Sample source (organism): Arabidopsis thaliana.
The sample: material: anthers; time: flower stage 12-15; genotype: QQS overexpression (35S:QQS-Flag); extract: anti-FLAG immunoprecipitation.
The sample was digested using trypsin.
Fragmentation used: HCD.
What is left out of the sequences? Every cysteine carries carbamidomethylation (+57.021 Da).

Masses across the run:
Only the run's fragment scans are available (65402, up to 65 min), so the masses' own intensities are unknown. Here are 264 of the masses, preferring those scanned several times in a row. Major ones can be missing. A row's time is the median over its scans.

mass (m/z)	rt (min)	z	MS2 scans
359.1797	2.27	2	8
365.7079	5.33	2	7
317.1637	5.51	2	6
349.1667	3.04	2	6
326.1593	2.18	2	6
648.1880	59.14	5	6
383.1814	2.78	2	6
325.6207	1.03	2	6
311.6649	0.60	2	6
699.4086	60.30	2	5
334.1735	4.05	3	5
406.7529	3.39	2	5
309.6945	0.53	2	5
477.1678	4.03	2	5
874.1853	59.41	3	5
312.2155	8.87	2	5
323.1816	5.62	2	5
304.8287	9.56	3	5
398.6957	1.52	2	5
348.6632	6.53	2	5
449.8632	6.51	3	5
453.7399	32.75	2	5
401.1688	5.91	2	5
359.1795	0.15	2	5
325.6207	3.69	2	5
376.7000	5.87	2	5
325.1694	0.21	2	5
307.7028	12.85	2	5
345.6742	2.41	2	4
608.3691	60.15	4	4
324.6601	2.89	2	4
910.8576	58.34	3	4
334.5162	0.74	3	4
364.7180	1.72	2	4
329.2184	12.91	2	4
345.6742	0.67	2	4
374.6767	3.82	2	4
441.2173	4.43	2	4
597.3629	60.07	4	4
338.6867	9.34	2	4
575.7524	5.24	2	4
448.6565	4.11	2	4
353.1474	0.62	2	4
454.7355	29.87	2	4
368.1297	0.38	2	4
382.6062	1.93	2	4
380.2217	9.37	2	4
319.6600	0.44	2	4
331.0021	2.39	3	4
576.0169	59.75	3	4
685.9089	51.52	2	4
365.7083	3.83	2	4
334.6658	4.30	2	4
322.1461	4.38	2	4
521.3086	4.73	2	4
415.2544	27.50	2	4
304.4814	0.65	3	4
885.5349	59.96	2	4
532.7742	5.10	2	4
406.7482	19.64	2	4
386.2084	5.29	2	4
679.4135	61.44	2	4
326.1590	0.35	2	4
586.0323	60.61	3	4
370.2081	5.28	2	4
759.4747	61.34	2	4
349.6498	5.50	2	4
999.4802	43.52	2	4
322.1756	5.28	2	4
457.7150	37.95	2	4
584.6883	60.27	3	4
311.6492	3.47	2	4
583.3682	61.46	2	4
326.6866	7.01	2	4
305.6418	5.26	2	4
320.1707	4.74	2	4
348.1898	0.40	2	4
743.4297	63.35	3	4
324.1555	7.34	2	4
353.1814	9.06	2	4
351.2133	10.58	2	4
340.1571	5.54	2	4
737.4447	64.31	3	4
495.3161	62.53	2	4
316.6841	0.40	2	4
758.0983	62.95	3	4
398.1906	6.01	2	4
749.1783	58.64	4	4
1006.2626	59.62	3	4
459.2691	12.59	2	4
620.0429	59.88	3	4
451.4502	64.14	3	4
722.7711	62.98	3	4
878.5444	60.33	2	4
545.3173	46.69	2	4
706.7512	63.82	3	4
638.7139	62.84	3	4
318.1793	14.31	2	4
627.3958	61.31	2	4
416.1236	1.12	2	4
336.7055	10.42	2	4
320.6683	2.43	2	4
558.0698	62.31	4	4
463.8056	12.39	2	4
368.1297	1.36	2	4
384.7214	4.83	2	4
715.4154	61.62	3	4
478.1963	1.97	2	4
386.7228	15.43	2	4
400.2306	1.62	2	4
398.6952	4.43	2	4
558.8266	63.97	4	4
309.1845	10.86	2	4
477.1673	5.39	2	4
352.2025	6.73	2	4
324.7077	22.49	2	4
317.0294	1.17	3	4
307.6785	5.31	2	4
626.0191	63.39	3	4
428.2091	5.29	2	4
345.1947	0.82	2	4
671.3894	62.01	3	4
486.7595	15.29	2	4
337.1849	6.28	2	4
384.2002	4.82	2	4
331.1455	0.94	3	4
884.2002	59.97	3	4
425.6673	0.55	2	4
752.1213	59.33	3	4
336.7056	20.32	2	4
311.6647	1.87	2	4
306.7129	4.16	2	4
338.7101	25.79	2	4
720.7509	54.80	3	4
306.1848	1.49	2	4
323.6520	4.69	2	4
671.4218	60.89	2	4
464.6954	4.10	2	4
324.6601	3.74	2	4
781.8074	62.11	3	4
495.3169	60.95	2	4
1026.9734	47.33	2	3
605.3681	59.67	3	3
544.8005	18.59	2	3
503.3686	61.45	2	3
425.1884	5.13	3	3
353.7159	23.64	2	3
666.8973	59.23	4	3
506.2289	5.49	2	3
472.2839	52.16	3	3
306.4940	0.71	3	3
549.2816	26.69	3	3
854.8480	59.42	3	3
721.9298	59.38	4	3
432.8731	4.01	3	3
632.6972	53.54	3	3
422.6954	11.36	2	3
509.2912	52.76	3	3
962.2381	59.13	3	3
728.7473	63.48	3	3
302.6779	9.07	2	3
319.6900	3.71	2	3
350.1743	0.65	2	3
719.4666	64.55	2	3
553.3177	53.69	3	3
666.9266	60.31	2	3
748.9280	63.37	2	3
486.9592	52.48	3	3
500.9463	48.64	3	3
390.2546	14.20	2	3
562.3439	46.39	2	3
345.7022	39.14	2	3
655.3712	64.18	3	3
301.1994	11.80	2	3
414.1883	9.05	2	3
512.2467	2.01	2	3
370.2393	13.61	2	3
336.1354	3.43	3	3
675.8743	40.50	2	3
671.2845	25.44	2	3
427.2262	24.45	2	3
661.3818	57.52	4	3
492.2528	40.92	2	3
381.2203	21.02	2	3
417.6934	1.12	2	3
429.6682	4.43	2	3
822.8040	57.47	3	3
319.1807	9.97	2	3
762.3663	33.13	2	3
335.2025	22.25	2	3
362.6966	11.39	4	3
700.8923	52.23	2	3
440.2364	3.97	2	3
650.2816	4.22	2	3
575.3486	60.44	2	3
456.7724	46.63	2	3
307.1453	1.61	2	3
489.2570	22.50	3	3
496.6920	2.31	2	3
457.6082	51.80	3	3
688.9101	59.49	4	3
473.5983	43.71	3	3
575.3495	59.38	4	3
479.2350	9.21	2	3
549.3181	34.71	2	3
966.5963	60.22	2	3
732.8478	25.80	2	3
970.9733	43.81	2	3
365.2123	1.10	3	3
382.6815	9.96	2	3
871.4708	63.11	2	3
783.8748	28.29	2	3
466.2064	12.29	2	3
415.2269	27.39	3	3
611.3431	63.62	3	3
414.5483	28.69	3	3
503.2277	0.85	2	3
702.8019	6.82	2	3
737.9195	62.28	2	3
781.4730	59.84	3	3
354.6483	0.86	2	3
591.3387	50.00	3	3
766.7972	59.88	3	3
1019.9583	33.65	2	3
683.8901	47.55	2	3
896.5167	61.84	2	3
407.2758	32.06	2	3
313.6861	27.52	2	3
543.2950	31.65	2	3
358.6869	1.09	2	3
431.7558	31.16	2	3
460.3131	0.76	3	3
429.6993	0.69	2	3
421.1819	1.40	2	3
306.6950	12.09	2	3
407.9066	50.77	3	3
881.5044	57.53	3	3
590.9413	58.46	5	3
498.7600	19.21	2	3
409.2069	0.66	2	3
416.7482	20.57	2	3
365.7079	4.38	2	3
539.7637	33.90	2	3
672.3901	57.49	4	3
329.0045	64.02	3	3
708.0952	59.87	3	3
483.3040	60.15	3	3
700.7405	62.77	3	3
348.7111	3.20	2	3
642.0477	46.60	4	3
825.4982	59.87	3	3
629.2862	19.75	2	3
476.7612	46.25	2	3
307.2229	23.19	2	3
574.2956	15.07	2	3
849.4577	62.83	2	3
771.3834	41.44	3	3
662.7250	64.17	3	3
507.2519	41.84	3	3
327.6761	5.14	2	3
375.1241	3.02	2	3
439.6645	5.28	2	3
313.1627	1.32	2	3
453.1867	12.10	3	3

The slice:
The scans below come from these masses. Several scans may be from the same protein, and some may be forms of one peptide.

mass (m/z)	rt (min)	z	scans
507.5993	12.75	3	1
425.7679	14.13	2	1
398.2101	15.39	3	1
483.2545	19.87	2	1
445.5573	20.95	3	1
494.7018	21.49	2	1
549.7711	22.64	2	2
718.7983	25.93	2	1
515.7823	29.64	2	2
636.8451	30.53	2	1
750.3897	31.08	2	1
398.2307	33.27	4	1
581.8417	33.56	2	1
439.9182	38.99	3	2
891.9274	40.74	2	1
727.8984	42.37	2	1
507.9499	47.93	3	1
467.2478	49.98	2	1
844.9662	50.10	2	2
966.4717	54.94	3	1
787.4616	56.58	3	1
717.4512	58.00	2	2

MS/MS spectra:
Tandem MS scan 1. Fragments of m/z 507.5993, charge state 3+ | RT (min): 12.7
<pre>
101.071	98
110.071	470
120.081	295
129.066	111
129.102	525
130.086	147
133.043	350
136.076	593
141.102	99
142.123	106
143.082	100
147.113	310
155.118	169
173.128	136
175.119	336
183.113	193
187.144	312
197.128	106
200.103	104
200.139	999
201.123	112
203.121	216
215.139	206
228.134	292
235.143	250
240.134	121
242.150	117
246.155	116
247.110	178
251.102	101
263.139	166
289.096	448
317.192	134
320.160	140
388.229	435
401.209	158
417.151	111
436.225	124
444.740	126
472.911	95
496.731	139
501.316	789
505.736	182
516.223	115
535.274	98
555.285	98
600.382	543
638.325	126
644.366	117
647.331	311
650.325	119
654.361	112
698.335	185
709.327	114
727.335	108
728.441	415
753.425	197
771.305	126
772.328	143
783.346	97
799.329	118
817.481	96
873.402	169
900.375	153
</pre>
What each peak is: y1 +K 147.113; y8 873.402; y9^2 +H 505.736; y12^2 +GLI 647.331; b2 +NI 228.134; y1-H2O 129.102; y1-NH3 130.086; y9-H2O^2 496.731; y12-H2O^2 638.325; a2 200.139; imm(H) 110.071
Top hit: NIGLIHTSNGEHTK - leaning

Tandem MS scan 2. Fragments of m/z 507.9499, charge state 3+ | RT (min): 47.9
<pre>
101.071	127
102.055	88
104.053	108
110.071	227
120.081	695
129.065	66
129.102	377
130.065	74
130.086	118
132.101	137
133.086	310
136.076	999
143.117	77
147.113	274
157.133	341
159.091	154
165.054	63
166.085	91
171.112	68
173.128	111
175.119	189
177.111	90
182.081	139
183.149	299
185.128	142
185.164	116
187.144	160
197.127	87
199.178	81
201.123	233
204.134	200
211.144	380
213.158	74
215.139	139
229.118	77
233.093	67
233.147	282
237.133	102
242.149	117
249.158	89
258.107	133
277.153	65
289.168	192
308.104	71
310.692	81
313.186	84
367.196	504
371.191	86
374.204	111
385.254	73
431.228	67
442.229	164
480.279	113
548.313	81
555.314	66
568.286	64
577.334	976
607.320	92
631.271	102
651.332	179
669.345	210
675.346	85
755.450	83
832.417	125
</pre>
What each peak is: y1 +K 147.113; y2 +G 204.134; y3 +Y 367.196; y4 +L 480.279; y5 +P 577.334; y5^2 289.168; b2 +AI 185.128; b3 +Q 313.186; b4 +E 442.229; b5 +L 555.314; b7 +NY 832.417; y1-H2O 129.102; y1-NH3 130.086; a2 157.133; int. IQE 371.191; int. YIP 374.204; int. PLYG 431.228; imm(Q) 101.071; imm(E) 102.055; imm(Y) 136.076
Top hit: AIQELNYIPLYGK - confident

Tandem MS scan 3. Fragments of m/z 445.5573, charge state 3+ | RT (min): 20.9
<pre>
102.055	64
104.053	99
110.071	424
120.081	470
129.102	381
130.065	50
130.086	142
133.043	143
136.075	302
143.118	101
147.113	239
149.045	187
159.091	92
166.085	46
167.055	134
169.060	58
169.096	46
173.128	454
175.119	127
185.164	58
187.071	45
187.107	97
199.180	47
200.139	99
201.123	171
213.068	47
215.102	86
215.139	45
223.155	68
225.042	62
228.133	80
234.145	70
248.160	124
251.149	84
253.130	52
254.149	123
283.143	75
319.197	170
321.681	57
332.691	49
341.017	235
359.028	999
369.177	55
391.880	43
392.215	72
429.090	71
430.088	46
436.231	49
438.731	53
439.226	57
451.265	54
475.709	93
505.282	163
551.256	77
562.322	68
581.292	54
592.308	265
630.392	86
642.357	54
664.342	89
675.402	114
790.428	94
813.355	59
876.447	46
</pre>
What each peak is: y1 +K 147.113; y2 +S 234.145; y4 +TG 392.215; y6 +HL 642.357; y6^2 321.681; y8 +AY 876.447; y8^2 438.731; y11^3 +PSI 391.880; y1-H2O 129.102; y1-NH3 130.086; a1 133.043; imm(H) 110.071; imm(Y) 136.075
Top hit: CPSIAYHLTGSK at M+1 - leaning; or SLPNRDTETSSK - doubtful

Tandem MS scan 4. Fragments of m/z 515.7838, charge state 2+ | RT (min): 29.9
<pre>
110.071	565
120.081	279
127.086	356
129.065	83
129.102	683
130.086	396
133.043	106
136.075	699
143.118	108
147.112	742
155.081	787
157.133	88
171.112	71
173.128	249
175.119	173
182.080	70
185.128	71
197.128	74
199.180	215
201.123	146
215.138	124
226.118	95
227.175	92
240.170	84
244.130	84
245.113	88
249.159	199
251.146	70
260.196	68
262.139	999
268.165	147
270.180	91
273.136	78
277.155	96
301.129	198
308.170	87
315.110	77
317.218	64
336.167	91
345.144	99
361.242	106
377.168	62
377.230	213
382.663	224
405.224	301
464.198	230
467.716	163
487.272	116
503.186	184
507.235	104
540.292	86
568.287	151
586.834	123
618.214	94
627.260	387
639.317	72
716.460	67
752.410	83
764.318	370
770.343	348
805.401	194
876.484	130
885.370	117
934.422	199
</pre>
What each peak is: y1 +K 147.112; y2 +L 260.196; y3 +T 361.242; y6 +EII 716.460; y7 +C 876.484; y8^2 +P 487.272; b2 +GP 155.081; b3 +C 315.110; y1-H2O 129.102; y1-NH3 130.086; a2 127.086; imm(C(cam)) 133.043
Top hit: GPCEIITLK - confident

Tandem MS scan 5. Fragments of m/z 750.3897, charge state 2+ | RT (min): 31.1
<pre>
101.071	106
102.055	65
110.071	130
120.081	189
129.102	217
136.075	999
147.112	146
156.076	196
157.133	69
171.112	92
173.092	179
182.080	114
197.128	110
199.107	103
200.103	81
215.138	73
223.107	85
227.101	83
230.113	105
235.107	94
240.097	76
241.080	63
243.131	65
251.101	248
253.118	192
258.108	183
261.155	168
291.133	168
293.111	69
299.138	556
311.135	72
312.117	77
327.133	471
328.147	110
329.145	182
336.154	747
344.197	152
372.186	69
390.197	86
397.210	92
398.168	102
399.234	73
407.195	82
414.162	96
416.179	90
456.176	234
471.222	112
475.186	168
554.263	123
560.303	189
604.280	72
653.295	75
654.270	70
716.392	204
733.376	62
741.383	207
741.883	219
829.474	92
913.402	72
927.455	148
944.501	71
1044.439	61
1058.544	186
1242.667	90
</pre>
What each peak is: y1 +K 147.112; y2 +N 261.155; y3 +E 390.197; y5 +GI 560.303; y7 +GV 716.392; y8 +L 829.474; y9 +D 944.501; y10 +N 1058.544; y12 +AI 1242.667; b2 +QE 258.108; b3 +A 329.145; y1-H2O 129.102; y3-H2O 372.186; b2-H2O 240.097; b2-NH3 241.080; b3-H2O 311.135; b3-NH3 312.117; b6-NH3 654.270; a1 101.071; a2 230.113; precursor-H2O^2 741.383; imm(E) 102.055; precursor-H2O^2 isotope 741.883
Top hit: QEAINDLGVGIENK - confident

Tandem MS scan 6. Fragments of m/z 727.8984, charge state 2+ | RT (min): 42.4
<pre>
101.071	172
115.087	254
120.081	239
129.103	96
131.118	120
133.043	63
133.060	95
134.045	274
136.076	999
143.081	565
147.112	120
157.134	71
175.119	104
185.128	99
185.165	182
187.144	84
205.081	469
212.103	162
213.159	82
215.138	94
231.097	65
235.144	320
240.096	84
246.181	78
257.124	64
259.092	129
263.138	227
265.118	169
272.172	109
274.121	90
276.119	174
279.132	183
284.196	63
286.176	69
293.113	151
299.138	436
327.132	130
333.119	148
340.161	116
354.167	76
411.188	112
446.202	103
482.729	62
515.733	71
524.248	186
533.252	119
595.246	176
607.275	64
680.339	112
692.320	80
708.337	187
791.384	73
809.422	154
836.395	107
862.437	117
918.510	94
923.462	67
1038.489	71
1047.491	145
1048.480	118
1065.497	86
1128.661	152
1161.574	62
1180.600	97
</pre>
What each peak is: y1 +K 147.112; y2 +V 246.181; y10 1128.661; b2 +YY 327.132; y1-H2O 129.103; a2 299.138; imm(Q) 101.071; imm(Y) 136.076
Top hit: YYSEQAIQIIVK - fairly confident

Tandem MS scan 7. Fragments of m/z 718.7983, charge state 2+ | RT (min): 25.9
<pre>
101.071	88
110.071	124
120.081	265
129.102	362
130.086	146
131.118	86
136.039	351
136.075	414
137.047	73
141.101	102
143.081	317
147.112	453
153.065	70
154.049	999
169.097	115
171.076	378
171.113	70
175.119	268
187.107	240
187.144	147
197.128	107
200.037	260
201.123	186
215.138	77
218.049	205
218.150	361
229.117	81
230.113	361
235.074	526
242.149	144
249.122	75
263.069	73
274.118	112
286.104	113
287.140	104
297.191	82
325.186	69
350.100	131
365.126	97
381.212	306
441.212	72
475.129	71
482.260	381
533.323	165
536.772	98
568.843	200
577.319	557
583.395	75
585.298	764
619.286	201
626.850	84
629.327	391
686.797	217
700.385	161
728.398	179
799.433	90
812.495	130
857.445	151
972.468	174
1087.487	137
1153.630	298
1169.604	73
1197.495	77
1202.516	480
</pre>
What each peak is: y1 +K 147.112; y2 +A 218.150; y3 +Y 381.212; y4 +T 482.260; y5 +F 629.327; y6 +V 728.398; y7 +E 857.445; y8 +D 972.468; y9 +D 1087.487; y10 +D 1202.516; b2 +SM(+15.99) 235.074; b3 +D 350.100; y1-H2O 129.102; y1-NH3 130.086; y2-NH3 201.123; b2-CH4SO 171.076; b3-CH4SO 286.104; precursor-CH4SO^2 686.797; int. DDDE 475.129; imm(F) 120.081; imm(Y) 136.075
Top hit: SM(+15.99)DDDEVFTYAK - confident

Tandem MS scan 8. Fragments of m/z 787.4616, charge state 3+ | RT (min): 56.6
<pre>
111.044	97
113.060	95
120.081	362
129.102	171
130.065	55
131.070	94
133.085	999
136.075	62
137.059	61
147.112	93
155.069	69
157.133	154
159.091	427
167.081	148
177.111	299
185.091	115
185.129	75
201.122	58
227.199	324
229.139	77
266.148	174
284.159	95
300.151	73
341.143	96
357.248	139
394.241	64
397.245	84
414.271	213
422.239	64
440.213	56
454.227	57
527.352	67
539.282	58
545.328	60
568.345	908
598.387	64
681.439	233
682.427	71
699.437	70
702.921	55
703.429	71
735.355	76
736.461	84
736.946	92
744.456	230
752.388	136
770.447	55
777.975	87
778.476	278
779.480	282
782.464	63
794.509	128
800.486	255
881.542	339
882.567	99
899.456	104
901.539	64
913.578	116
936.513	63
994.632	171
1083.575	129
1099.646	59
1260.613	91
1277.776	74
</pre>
What each peak is: y1 +K 147.112; y3 +PL 357.248; y4 +G 414.271; y6 +PG 568.345; y7 +I 681.439; y8 +L 794.509; y9 +S 881.542; y10 +L 994.632; y13 +PSV 1277.776; b2 +AL 185.129; b7 752.388; b9 +LA 936.513; b10 +F 1083.575; y1-H2O 129.102; y4-NH3 397.245; b7-NH3 735.355; a2 157.133; int. PSV-H2O 266.148; int. PSV 284.159; int. PDQ 341.143; int. PGGPL 422.239; int. LPDQ 454.227; imm(F) 120.081
Top hit: ALPDQLNLAFPSVLSLIPGGPLK - confident

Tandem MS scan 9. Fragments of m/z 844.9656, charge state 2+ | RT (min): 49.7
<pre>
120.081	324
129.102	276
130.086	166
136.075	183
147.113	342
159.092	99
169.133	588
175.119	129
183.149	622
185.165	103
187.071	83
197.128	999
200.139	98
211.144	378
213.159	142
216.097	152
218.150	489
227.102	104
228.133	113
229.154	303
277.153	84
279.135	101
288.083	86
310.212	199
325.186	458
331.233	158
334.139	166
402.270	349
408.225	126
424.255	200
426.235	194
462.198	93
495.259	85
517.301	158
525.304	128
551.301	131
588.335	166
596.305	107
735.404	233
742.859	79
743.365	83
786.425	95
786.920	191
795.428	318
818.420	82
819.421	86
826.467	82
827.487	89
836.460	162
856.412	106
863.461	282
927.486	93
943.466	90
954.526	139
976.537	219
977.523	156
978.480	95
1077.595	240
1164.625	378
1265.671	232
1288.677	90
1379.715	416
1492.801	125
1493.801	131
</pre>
What each peak is: y1 +K 147.113; y2 +A 218.150; y3 +L 331.233; y4 +A 402.270; y5 +D 517.301; y6 +A 588.335; y7 +F 735.404; y8 +Q 863.461; y9 +I 976.537; y10 +T 1077.595; y11 +S 1164.625; y12 +T 1265.671; y13 +N 1379.715; y14 +I 1492.801; y15^2 +P 795.428; b2 +VP 197.128; b3 +I 310.212; b4 +N 424.255; b5 +T 525.304; b8 +STI 826.467; b9 +Q 954.526; y1-H2O 129.102; y1-NH3 130.086; y2-H2O 200.139; y15-H2O^2 786.425; y15-NH3^2 786.920; a2 169.133; int. PI-CO 183.149; int. AD 187.071; int. PI 211.144; int. NT 216.097; int. IN 228.133; int. PIN 325.186; int. FAD 334.139; int. PINT 426.235; int. QFAD 462.198; imm(F) 120.081; y14 isotope 1493.801
Top hit: VPINTSTIQFADALAK - confident

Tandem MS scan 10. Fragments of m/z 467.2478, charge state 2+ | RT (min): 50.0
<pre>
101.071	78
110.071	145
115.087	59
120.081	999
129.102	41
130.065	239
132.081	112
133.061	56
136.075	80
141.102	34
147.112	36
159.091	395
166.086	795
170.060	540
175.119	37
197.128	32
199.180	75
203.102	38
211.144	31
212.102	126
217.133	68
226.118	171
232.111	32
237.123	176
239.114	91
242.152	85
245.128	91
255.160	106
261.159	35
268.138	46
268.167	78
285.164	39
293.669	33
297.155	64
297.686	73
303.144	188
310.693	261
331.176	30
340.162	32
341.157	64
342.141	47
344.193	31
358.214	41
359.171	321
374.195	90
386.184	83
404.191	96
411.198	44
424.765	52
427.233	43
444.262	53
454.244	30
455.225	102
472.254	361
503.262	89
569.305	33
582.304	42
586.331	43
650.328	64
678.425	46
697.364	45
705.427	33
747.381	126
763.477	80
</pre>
What each peak is: y1 +F 166.086; y2 +A 237.123; b2 +NP 212.102; b3 +F 359.171; b4 +L 472.254; b5 +P 569.305; b6 +Q 697.364; b3-H2O 341.157; b3-NH3 342.141; b4-H2O 454.244; b4-NH3 455.225; a3 331.176; a4 444.262; int. LP 211.144; int. PF-CO 217.133; int. PQ 226.118; int. PF 245.128; int. FL 261.159; int. PQA 297.155; int. PFL 358.214; imm(Q) 101.071; imm(F) 120.081
Top hit: NPFLPQAF - confident

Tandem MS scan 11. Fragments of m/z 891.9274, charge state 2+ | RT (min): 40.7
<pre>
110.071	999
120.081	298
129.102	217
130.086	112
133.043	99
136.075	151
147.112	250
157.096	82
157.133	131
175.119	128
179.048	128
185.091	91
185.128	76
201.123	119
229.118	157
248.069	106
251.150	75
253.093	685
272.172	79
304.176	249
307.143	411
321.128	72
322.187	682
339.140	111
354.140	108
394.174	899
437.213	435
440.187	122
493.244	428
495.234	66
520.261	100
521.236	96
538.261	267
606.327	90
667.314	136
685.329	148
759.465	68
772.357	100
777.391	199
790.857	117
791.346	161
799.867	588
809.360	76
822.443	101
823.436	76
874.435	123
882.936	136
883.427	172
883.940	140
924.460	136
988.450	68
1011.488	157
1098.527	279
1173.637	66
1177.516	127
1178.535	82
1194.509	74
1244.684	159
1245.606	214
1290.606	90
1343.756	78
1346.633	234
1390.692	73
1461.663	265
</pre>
What each peak is: y1 +K 147.112; y2 +C 307.143; y3 +S 394.174; y4 +V 493.244; y5 +I 606.327; y7 +GN 777.391; y8 +F 924.460; y9 +S 1011.488; y10 +S 1098.527; y12 +TF 1346.633; y13 +D 1461.663; y14^2 +H 799.867; b2 +AL 185.128; b3 +H 322.187; b4 +D 437.213; b5 +T 538.261; b6 +F 685.329; b7 +S 772.357; b11 1177.516; b12 +I 1290.606; y1-H2O 129.102; y1-NH3 130.086; y14-H2O^2 790.857; y14-NH3^2 791.346; b3-H2O 304.176; b6-H2O 667.314; b9-H2O 988.450; a2 157.133; int. SC 248.069; int. LH 251.150; int. HD 253.093; int. HDT 354.140; imm(H) 110.071; imm(F) 120.081; imm(C(cam)) 133.043
Top hit: ALHDTFSSFGNIVSCK - confident

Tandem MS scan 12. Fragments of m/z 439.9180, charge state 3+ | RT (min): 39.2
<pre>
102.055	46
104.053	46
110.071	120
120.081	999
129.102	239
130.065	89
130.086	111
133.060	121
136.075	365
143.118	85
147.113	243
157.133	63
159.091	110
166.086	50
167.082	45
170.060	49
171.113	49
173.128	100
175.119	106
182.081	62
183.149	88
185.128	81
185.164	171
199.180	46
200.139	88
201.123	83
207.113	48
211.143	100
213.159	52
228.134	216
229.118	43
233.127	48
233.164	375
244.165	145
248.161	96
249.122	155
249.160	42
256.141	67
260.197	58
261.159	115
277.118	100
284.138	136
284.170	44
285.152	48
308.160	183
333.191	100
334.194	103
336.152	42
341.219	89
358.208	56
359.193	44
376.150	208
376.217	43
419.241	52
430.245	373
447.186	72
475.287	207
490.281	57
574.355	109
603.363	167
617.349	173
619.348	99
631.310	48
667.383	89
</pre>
What each peak is: y1 +K 147.113; y2 +T 248.161; y3 +Q 376.217; y4 +V 475.287; y5 +V 574.355; b2 +IA 185.128; b6 631.310; y1-H2O 129.102; y1-NH3 130.086; y3-H2O 358.208; y3-NH3 359.193; a2 157.133; imm(Y) 136.075
Top hit: IAAPYDLVVQTK - confident

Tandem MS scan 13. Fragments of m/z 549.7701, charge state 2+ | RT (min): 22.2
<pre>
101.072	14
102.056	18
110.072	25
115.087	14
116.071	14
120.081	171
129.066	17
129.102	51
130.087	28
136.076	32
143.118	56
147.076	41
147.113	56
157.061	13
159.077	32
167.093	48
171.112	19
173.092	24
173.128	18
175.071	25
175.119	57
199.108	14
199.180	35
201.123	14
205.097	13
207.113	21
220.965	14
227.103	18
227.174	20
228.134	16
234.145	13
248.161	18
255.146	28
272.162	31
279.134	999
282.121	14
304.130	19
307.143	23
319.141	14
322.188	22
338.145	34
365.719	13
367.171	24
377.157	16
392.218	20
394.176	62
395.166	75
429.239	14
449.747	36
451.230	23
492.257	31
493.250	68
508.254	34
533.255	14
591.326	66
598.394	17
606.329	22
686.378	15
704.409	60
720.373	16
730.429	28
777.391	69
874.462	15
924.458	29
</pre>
Against scan 11, the neutral mass is about 684.31 Da lighter. The peaks in common include scan 11's y1, y2, y3, y4, y5, y7 and y8.
What each peak is: y1 +K 147.113; y2 +C 307.143; y3 +S 394.176; y4 +V 493.250; y5 +I 606.329; y6 +N 720.373; y7 +G 777.391; y8 +F 924.458; b2 +SS 175.071; y1-H2O 129.102; y1-NH3 130.087; b2-H2O 157.061; b3-H2O 304.130; a2 147.076; int. FGN 319.141; imm(F) 120.081
Top hit: SSFGNIVSCK - fairly confident

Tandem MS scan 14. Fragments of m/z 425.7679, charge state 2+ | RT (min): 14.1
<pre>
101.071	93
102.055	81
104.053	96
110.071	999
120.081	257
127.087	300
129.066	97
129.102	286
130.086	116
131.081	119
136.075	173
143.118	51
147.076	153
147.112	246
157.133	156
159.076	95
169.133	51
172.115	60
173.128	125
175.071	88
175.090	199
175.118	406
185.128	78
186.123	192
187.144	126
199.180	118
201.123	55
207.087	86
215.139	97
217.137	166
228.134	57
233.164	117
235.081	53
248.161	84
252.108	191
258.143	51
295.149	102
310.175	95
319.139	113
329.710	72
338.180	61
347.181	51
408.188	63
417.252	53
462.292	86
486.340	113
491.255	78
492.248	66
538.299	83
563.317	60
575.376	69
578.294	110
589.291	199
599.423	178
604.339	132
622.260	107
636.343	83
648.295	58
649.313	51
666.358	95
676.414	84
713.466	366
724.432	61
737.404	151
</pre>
What each peak is: y1 +R 175.118; y4 +VVI 486.340; y5 +I 599.423; y6 +N 713.466; b2 +HN 252.108; b6 676.414; b2-NH3 235.081; b3-H2O 347.181; precursor-NH3^2 417.252; imm(H) 110.071
Top hit: HNIVVIR - confident

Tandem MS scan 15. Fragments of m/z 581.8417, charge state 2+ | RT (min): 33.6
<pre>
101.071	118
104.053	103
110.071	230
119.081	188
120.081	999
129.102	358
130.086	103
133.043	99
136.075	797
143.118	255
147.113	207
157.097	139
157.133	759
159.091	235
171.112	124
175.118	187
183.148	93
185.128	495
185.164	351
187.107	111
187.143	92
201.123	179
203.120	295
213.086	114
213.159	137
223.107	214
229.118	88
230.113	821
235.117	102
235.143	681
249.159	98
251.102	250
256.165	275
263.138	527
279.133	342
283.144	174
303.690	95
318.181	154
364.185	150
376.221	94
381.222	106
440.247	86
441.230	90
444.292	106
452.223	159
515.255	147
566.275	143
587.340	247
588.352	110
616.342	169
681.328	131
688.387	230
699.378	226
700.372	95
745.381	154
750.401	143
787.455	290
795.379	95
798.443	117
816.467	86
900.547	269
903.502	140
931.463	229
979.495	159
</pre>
What each peak is: y1 +K 147.113; y5 587.340; y6 +T 688.387; y7 +V 787.455; y8 +I 900.547; b2 +VY 263.138; b3 +I 376.221; y1-H2O 129.102; y1-NH3 130.086; a2 235.143; imm(Y) 136.075
Top hit: VYIVTPTEIK - confident

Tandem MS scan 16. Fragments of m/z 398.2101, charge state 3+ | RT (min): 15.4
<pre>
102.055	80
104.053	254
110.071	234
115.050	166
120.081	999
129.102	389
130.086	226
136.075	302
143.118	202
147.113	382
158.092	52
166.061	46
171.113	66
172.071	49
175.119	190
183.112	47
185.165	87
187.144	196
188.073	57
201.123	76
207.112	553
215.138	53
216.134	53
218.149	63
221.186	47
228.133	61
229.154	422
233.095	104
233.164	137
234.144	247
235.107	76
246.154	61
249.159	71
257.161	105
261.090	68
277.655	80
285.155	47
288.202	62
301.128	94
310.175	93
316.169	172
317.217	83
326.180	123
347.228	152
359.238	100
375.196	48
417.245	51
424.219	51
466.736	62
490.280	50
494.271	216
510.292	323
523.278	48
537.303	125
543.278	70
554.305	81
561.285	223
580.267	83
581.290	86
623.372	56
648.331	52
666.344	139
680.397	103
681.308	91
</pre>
What each peak is: y1 +K 147.113; y2 +A 218.149; y8^2 466.736; y9^2 +L 523.278; y1-H2O 129.102; y1-NH3 130.086; y2-NH3 201.123; a2 233.164; imm(E) 102.055; imm(F) 120.081
Top hit: FLDNKEDIAK - fairly confident

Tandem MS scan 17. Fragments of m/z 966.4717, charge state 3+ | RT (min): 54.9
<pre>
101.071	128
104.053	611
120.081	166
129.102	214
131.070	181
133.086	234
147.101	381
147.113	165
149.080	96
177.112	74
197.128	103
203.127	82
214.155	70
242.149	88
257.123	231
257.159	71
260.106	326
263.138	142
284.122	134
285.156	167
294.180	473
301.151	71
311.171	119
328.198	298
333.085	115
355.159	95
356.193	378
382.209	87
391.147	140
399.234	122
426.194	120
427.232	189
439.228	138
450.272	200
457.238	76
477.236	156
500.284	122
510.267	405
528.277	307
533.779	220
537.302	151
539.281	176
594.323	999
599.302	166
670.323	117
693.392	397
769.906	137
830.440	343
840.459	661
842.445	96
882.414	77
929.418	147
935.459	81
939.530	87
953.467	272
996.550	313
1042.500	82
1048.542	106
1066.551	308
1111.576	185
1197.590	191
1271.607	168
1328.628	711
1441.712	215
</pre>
What each peak is: y1 +K 147.113; y2 +F 294.180; y3^2 +V 197.128; y4 +G 450.272; y5 +S 537.302; y6 +G 594.323; y7 +V 693.392; y8 +F 840.459; y9 +V 939.530; y10 +G 996.550; y11 +D 1111.576; y12 +C 1271.607; y14 +LG 1441.712; b4 257.123; b5 +V 356.193; b6 +A 427.232; b7 +T 528.277; b12 953.467; b13 +L 1066.551; b14 +M 1197.590; b15 +M 1328.628; y1-H2O 129.102; b7-H2O 510.267; b12-H2O 935.459; b13-H2O 1048.542; a5 328.198; a6 399.234; a7 500.284; int. QL-CO 214.155; int. QL 242.149; int. MQ 260.106; int. PAD 284.122; int. AGGV 285.156; int. VGSG 301.151; int. GCD 333.085; int. PADA 355.159; int. MMQ 391.147; int. PADAAL 539.281; imm(Q) 101.071; imm(M) 104.053; imm(F) 120.081
Top hit: AAGGVATPADAALMMQLGCDGVFVGSGVFK - confident

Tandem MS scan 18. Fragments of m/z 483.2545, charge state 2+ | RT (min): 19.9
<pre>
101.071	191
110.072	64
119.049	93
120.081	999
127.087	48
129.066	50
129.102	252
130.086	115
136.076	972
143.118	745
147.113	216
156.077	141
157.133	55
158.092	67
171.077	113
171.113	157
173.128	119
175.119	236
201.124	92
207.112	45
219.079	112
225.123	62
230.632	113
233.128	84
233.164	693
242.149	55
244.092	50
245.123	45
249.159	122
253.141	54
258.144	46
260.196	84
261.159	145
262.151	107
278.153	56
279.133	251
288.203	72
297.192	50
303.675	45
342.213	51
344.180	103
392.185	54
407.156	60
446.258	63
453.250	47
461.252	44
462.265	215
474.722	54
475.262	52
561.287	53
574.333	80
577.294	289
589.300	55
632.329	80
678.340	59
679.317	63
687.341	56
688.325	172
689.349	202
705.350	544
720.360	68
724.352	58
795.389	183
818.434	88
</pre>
What each peak is: y1 +R 175.119; y2 +S 262.151; y4 +SL 462.265; y5 +D 577.294; y6 +Q 705.350; y7 +L 818.434; b2 +FL 261.159; y1-NH3 158.092; y2-NH3 245.123; y6-NH3 688.325; a2 233.164; imm(Q) 101.071; imm(F) 120.081
Top hit: FLQDSLSR - confident

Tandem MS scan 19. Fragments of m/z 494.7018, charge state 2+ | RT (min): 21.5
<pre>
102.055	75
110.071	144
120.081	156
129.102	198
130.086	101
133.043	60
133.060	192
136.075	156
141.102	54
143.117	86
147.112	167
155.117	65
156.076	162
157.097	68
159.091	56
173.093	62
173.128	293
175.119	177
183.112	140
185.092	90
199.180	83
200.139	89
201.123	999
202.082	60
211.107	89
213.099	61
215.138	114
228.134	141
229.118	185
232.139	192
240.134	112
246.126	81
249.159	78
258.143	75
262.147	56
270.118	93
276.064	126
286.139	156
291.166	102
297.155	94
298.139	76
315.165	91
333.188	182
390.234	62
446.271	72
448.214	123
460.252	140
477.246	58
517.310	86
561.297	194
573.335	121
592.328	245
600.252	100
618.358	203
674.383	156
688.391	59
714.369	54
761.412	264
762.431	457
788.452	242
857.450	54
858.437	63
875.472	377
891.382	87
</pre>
What each peak is: y1 +H 156.076; y2 +G 213.099; y3 +G 270.118; y6 +SGW 600.252; b2 +DC 276.064; imm(H) 110.071; imm(C(cam)) 133.043; imm(W) 159.091
Top hit: DCLSGWGGH - leaning

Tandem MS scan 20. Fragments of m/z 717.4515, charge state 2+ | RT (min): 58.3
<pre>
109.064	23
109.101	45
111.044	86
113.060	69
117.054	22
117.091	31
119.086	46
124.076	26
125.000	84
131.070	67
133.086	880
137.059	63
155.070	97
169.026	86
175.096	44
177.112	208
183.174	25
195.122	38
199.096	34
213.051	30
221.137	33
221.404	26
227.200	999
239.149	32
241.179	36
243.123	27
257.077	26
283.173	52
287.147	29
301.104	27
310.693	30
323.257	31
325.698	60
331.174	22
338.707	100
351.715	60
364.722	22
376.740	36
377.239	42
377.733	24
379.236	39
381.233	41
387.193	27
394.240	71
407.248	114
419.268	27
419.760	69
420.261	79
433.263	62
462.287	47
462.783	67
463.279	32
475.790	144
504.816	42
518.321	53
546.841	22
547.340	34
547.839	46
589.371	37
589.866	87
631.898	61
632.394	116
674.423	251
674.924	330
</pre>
What each peak is: none
Top hit: no reliable match

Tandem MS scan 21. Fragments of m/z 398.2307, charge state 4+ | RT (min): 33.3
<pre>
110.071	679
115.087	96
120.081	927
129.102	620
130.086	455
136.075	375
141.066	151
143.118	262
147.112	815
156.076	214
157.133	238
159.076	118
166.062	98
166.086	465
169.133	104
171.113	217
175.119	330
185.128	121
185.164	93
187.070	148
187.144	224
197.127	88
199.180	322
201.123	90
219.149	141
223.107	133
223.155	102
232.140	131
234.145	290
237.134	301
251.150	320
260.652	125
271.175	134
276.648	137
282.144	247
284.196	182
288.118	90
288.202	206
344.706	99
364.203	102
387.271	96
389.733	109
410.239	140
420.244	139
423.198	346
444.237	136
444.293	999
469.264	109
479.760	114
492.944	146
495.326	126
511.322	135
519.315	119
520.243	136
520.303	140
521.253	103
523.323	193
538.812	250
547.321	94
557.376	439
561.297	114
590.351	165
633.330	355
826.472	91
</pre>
What each peak is: y1 +K 147.112; y4 +SSV 420.244; y5 +V 519.315; y6 +A 590.351; y7^2 +H 364.203; y8 +V 826.472; y10^2 +HL 538.812; y13^3 +DTL 469.264; y14^3 +A 492.944; b2 +LA 185.128; y1-H2O 129.102; y1-NH3 130.086; b3-H2O 282.144; b6-H2O 633.330; a2 157.133; int. ADT 288.118; imm(H) 110.071
Top hit: LADTLHLVHAVSSVK - confident
Likely interfering peptide: VHGEPLLGVIR [z=3] - y1 175.119; b2 237.134; y2 288.202; y3 387.271; b4 423.198; y4 444.293; y5 557.376

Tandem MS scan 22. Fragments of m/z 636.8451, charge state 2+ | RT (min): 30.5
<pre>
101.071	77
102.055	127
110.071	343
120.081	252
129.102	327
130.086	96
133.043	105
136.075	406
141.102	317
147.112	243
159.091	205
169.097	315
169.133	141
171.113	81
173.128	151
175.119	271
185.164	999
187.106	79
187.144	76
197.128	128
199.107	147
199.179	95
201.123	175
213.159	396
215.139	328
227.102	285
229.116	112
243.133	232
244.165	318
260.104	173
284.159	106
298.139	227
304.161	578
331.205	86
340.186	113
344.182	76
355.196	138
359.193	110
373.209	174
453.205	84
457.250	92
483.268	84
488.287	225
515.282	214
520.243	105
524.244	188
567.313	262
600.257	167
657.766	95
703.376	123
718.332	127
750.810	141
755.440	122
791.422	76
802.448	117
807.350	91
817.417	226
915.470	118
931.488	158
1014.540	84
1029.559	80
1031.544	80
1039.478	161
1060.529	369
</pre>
What each peak is: y1 +K 147.112; y2 +P 244.165; y4 +PF 488.287; y6 +NT 703.376; y7 +V 802.448; y8 +E 931.488; y9 +E 1060.529; b2 +LV 213.159; y1-H2O 129.102; y1-NH3 130.086; a2 185.164; imm(E) 102.055; imm(F) 120.081
Top hit: LVEEVNTPFPK - confident

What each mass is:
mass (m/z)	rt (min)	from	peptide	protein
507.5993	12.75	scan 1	NIGLIHTSNGEHTK (uncertain)	ycf3, if the peptide is right
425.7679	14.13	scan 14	HNIVVIR	GSH2
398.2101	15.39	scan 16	FLDNKEDIAK	GSH2
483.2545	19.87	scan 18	FLQDSLSR	GSH2
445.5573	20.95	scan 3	CPSIAYHLTGSK at M+1 (uncertain)	GSH2, if the peptide is right
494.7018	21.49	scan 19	DCLSGWGGH (uncertain)	PBC1 (or a close relative), if the peptide is right
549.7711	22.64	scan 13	SSFGNIVSCK	PAB2
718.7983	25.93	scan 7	SM(+15.99)DDDEVFTYAK	PDX11
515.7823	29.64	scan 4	GPCEIITLK	TIC56
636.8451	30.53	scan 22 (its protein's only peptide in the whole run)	LVEEVNTPFPK	MTN2 (rests on one peptide)
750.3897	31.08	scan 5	QEAINDLGVGIENK	PAO2 (or a close relative)
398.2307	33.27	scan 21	LADTLHLVHAVSSVK	hypothetical protein (A0A178VRN2)
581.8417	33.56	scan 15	VYIVTPTEIK	PBC1
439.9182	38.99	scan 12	IAAPYDLVVQTK	PDX11
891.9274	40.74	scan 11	ALHDTFSSFGNIVSCK	PAB2
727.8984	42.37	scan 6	YYSEQAIQIIVK	At1g70730
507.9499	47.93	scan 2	AIQELNYIPLYGK	PAB2
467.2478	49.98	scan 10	NPFLPQAF	ycf3
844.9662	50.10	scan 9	VPINTSTIQFADALAK	GSH2
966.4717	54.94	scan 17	AAGGVATPADAALMMQLGCDGVFVGSGVFK	PDX11
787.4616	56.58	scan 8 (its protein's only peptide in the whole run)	ALPDQLNLAFPSVLSLIPGGPLK	ELT6 (rests on one peptide)
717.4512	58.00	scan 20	unknown	-

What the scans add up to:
- Scans 2, 11 and 13: 3 peptides of Polyadenylate-binding protein 2 (PAB2, P42731). These scans cover residues 93-105 and 139-154 of its 629 residues.
- Scans 7, 12 and 17: 3 peptides of Pyridoxal 5'-phosphate synthase subunit PDX1.1 (PDX11, O80448). These scans cover residues 193-204, 206-217 and 228-257 of its 309 residues.
- Scans 9, 14, 16 and 18: 4 peptides of Glutathione synthetase, chloroplastic (GSH2, P46416). These scans cover residues 153-160, 246-261, 298-304 and 389-398 of its 539 residues. Scan 3 may belong here too.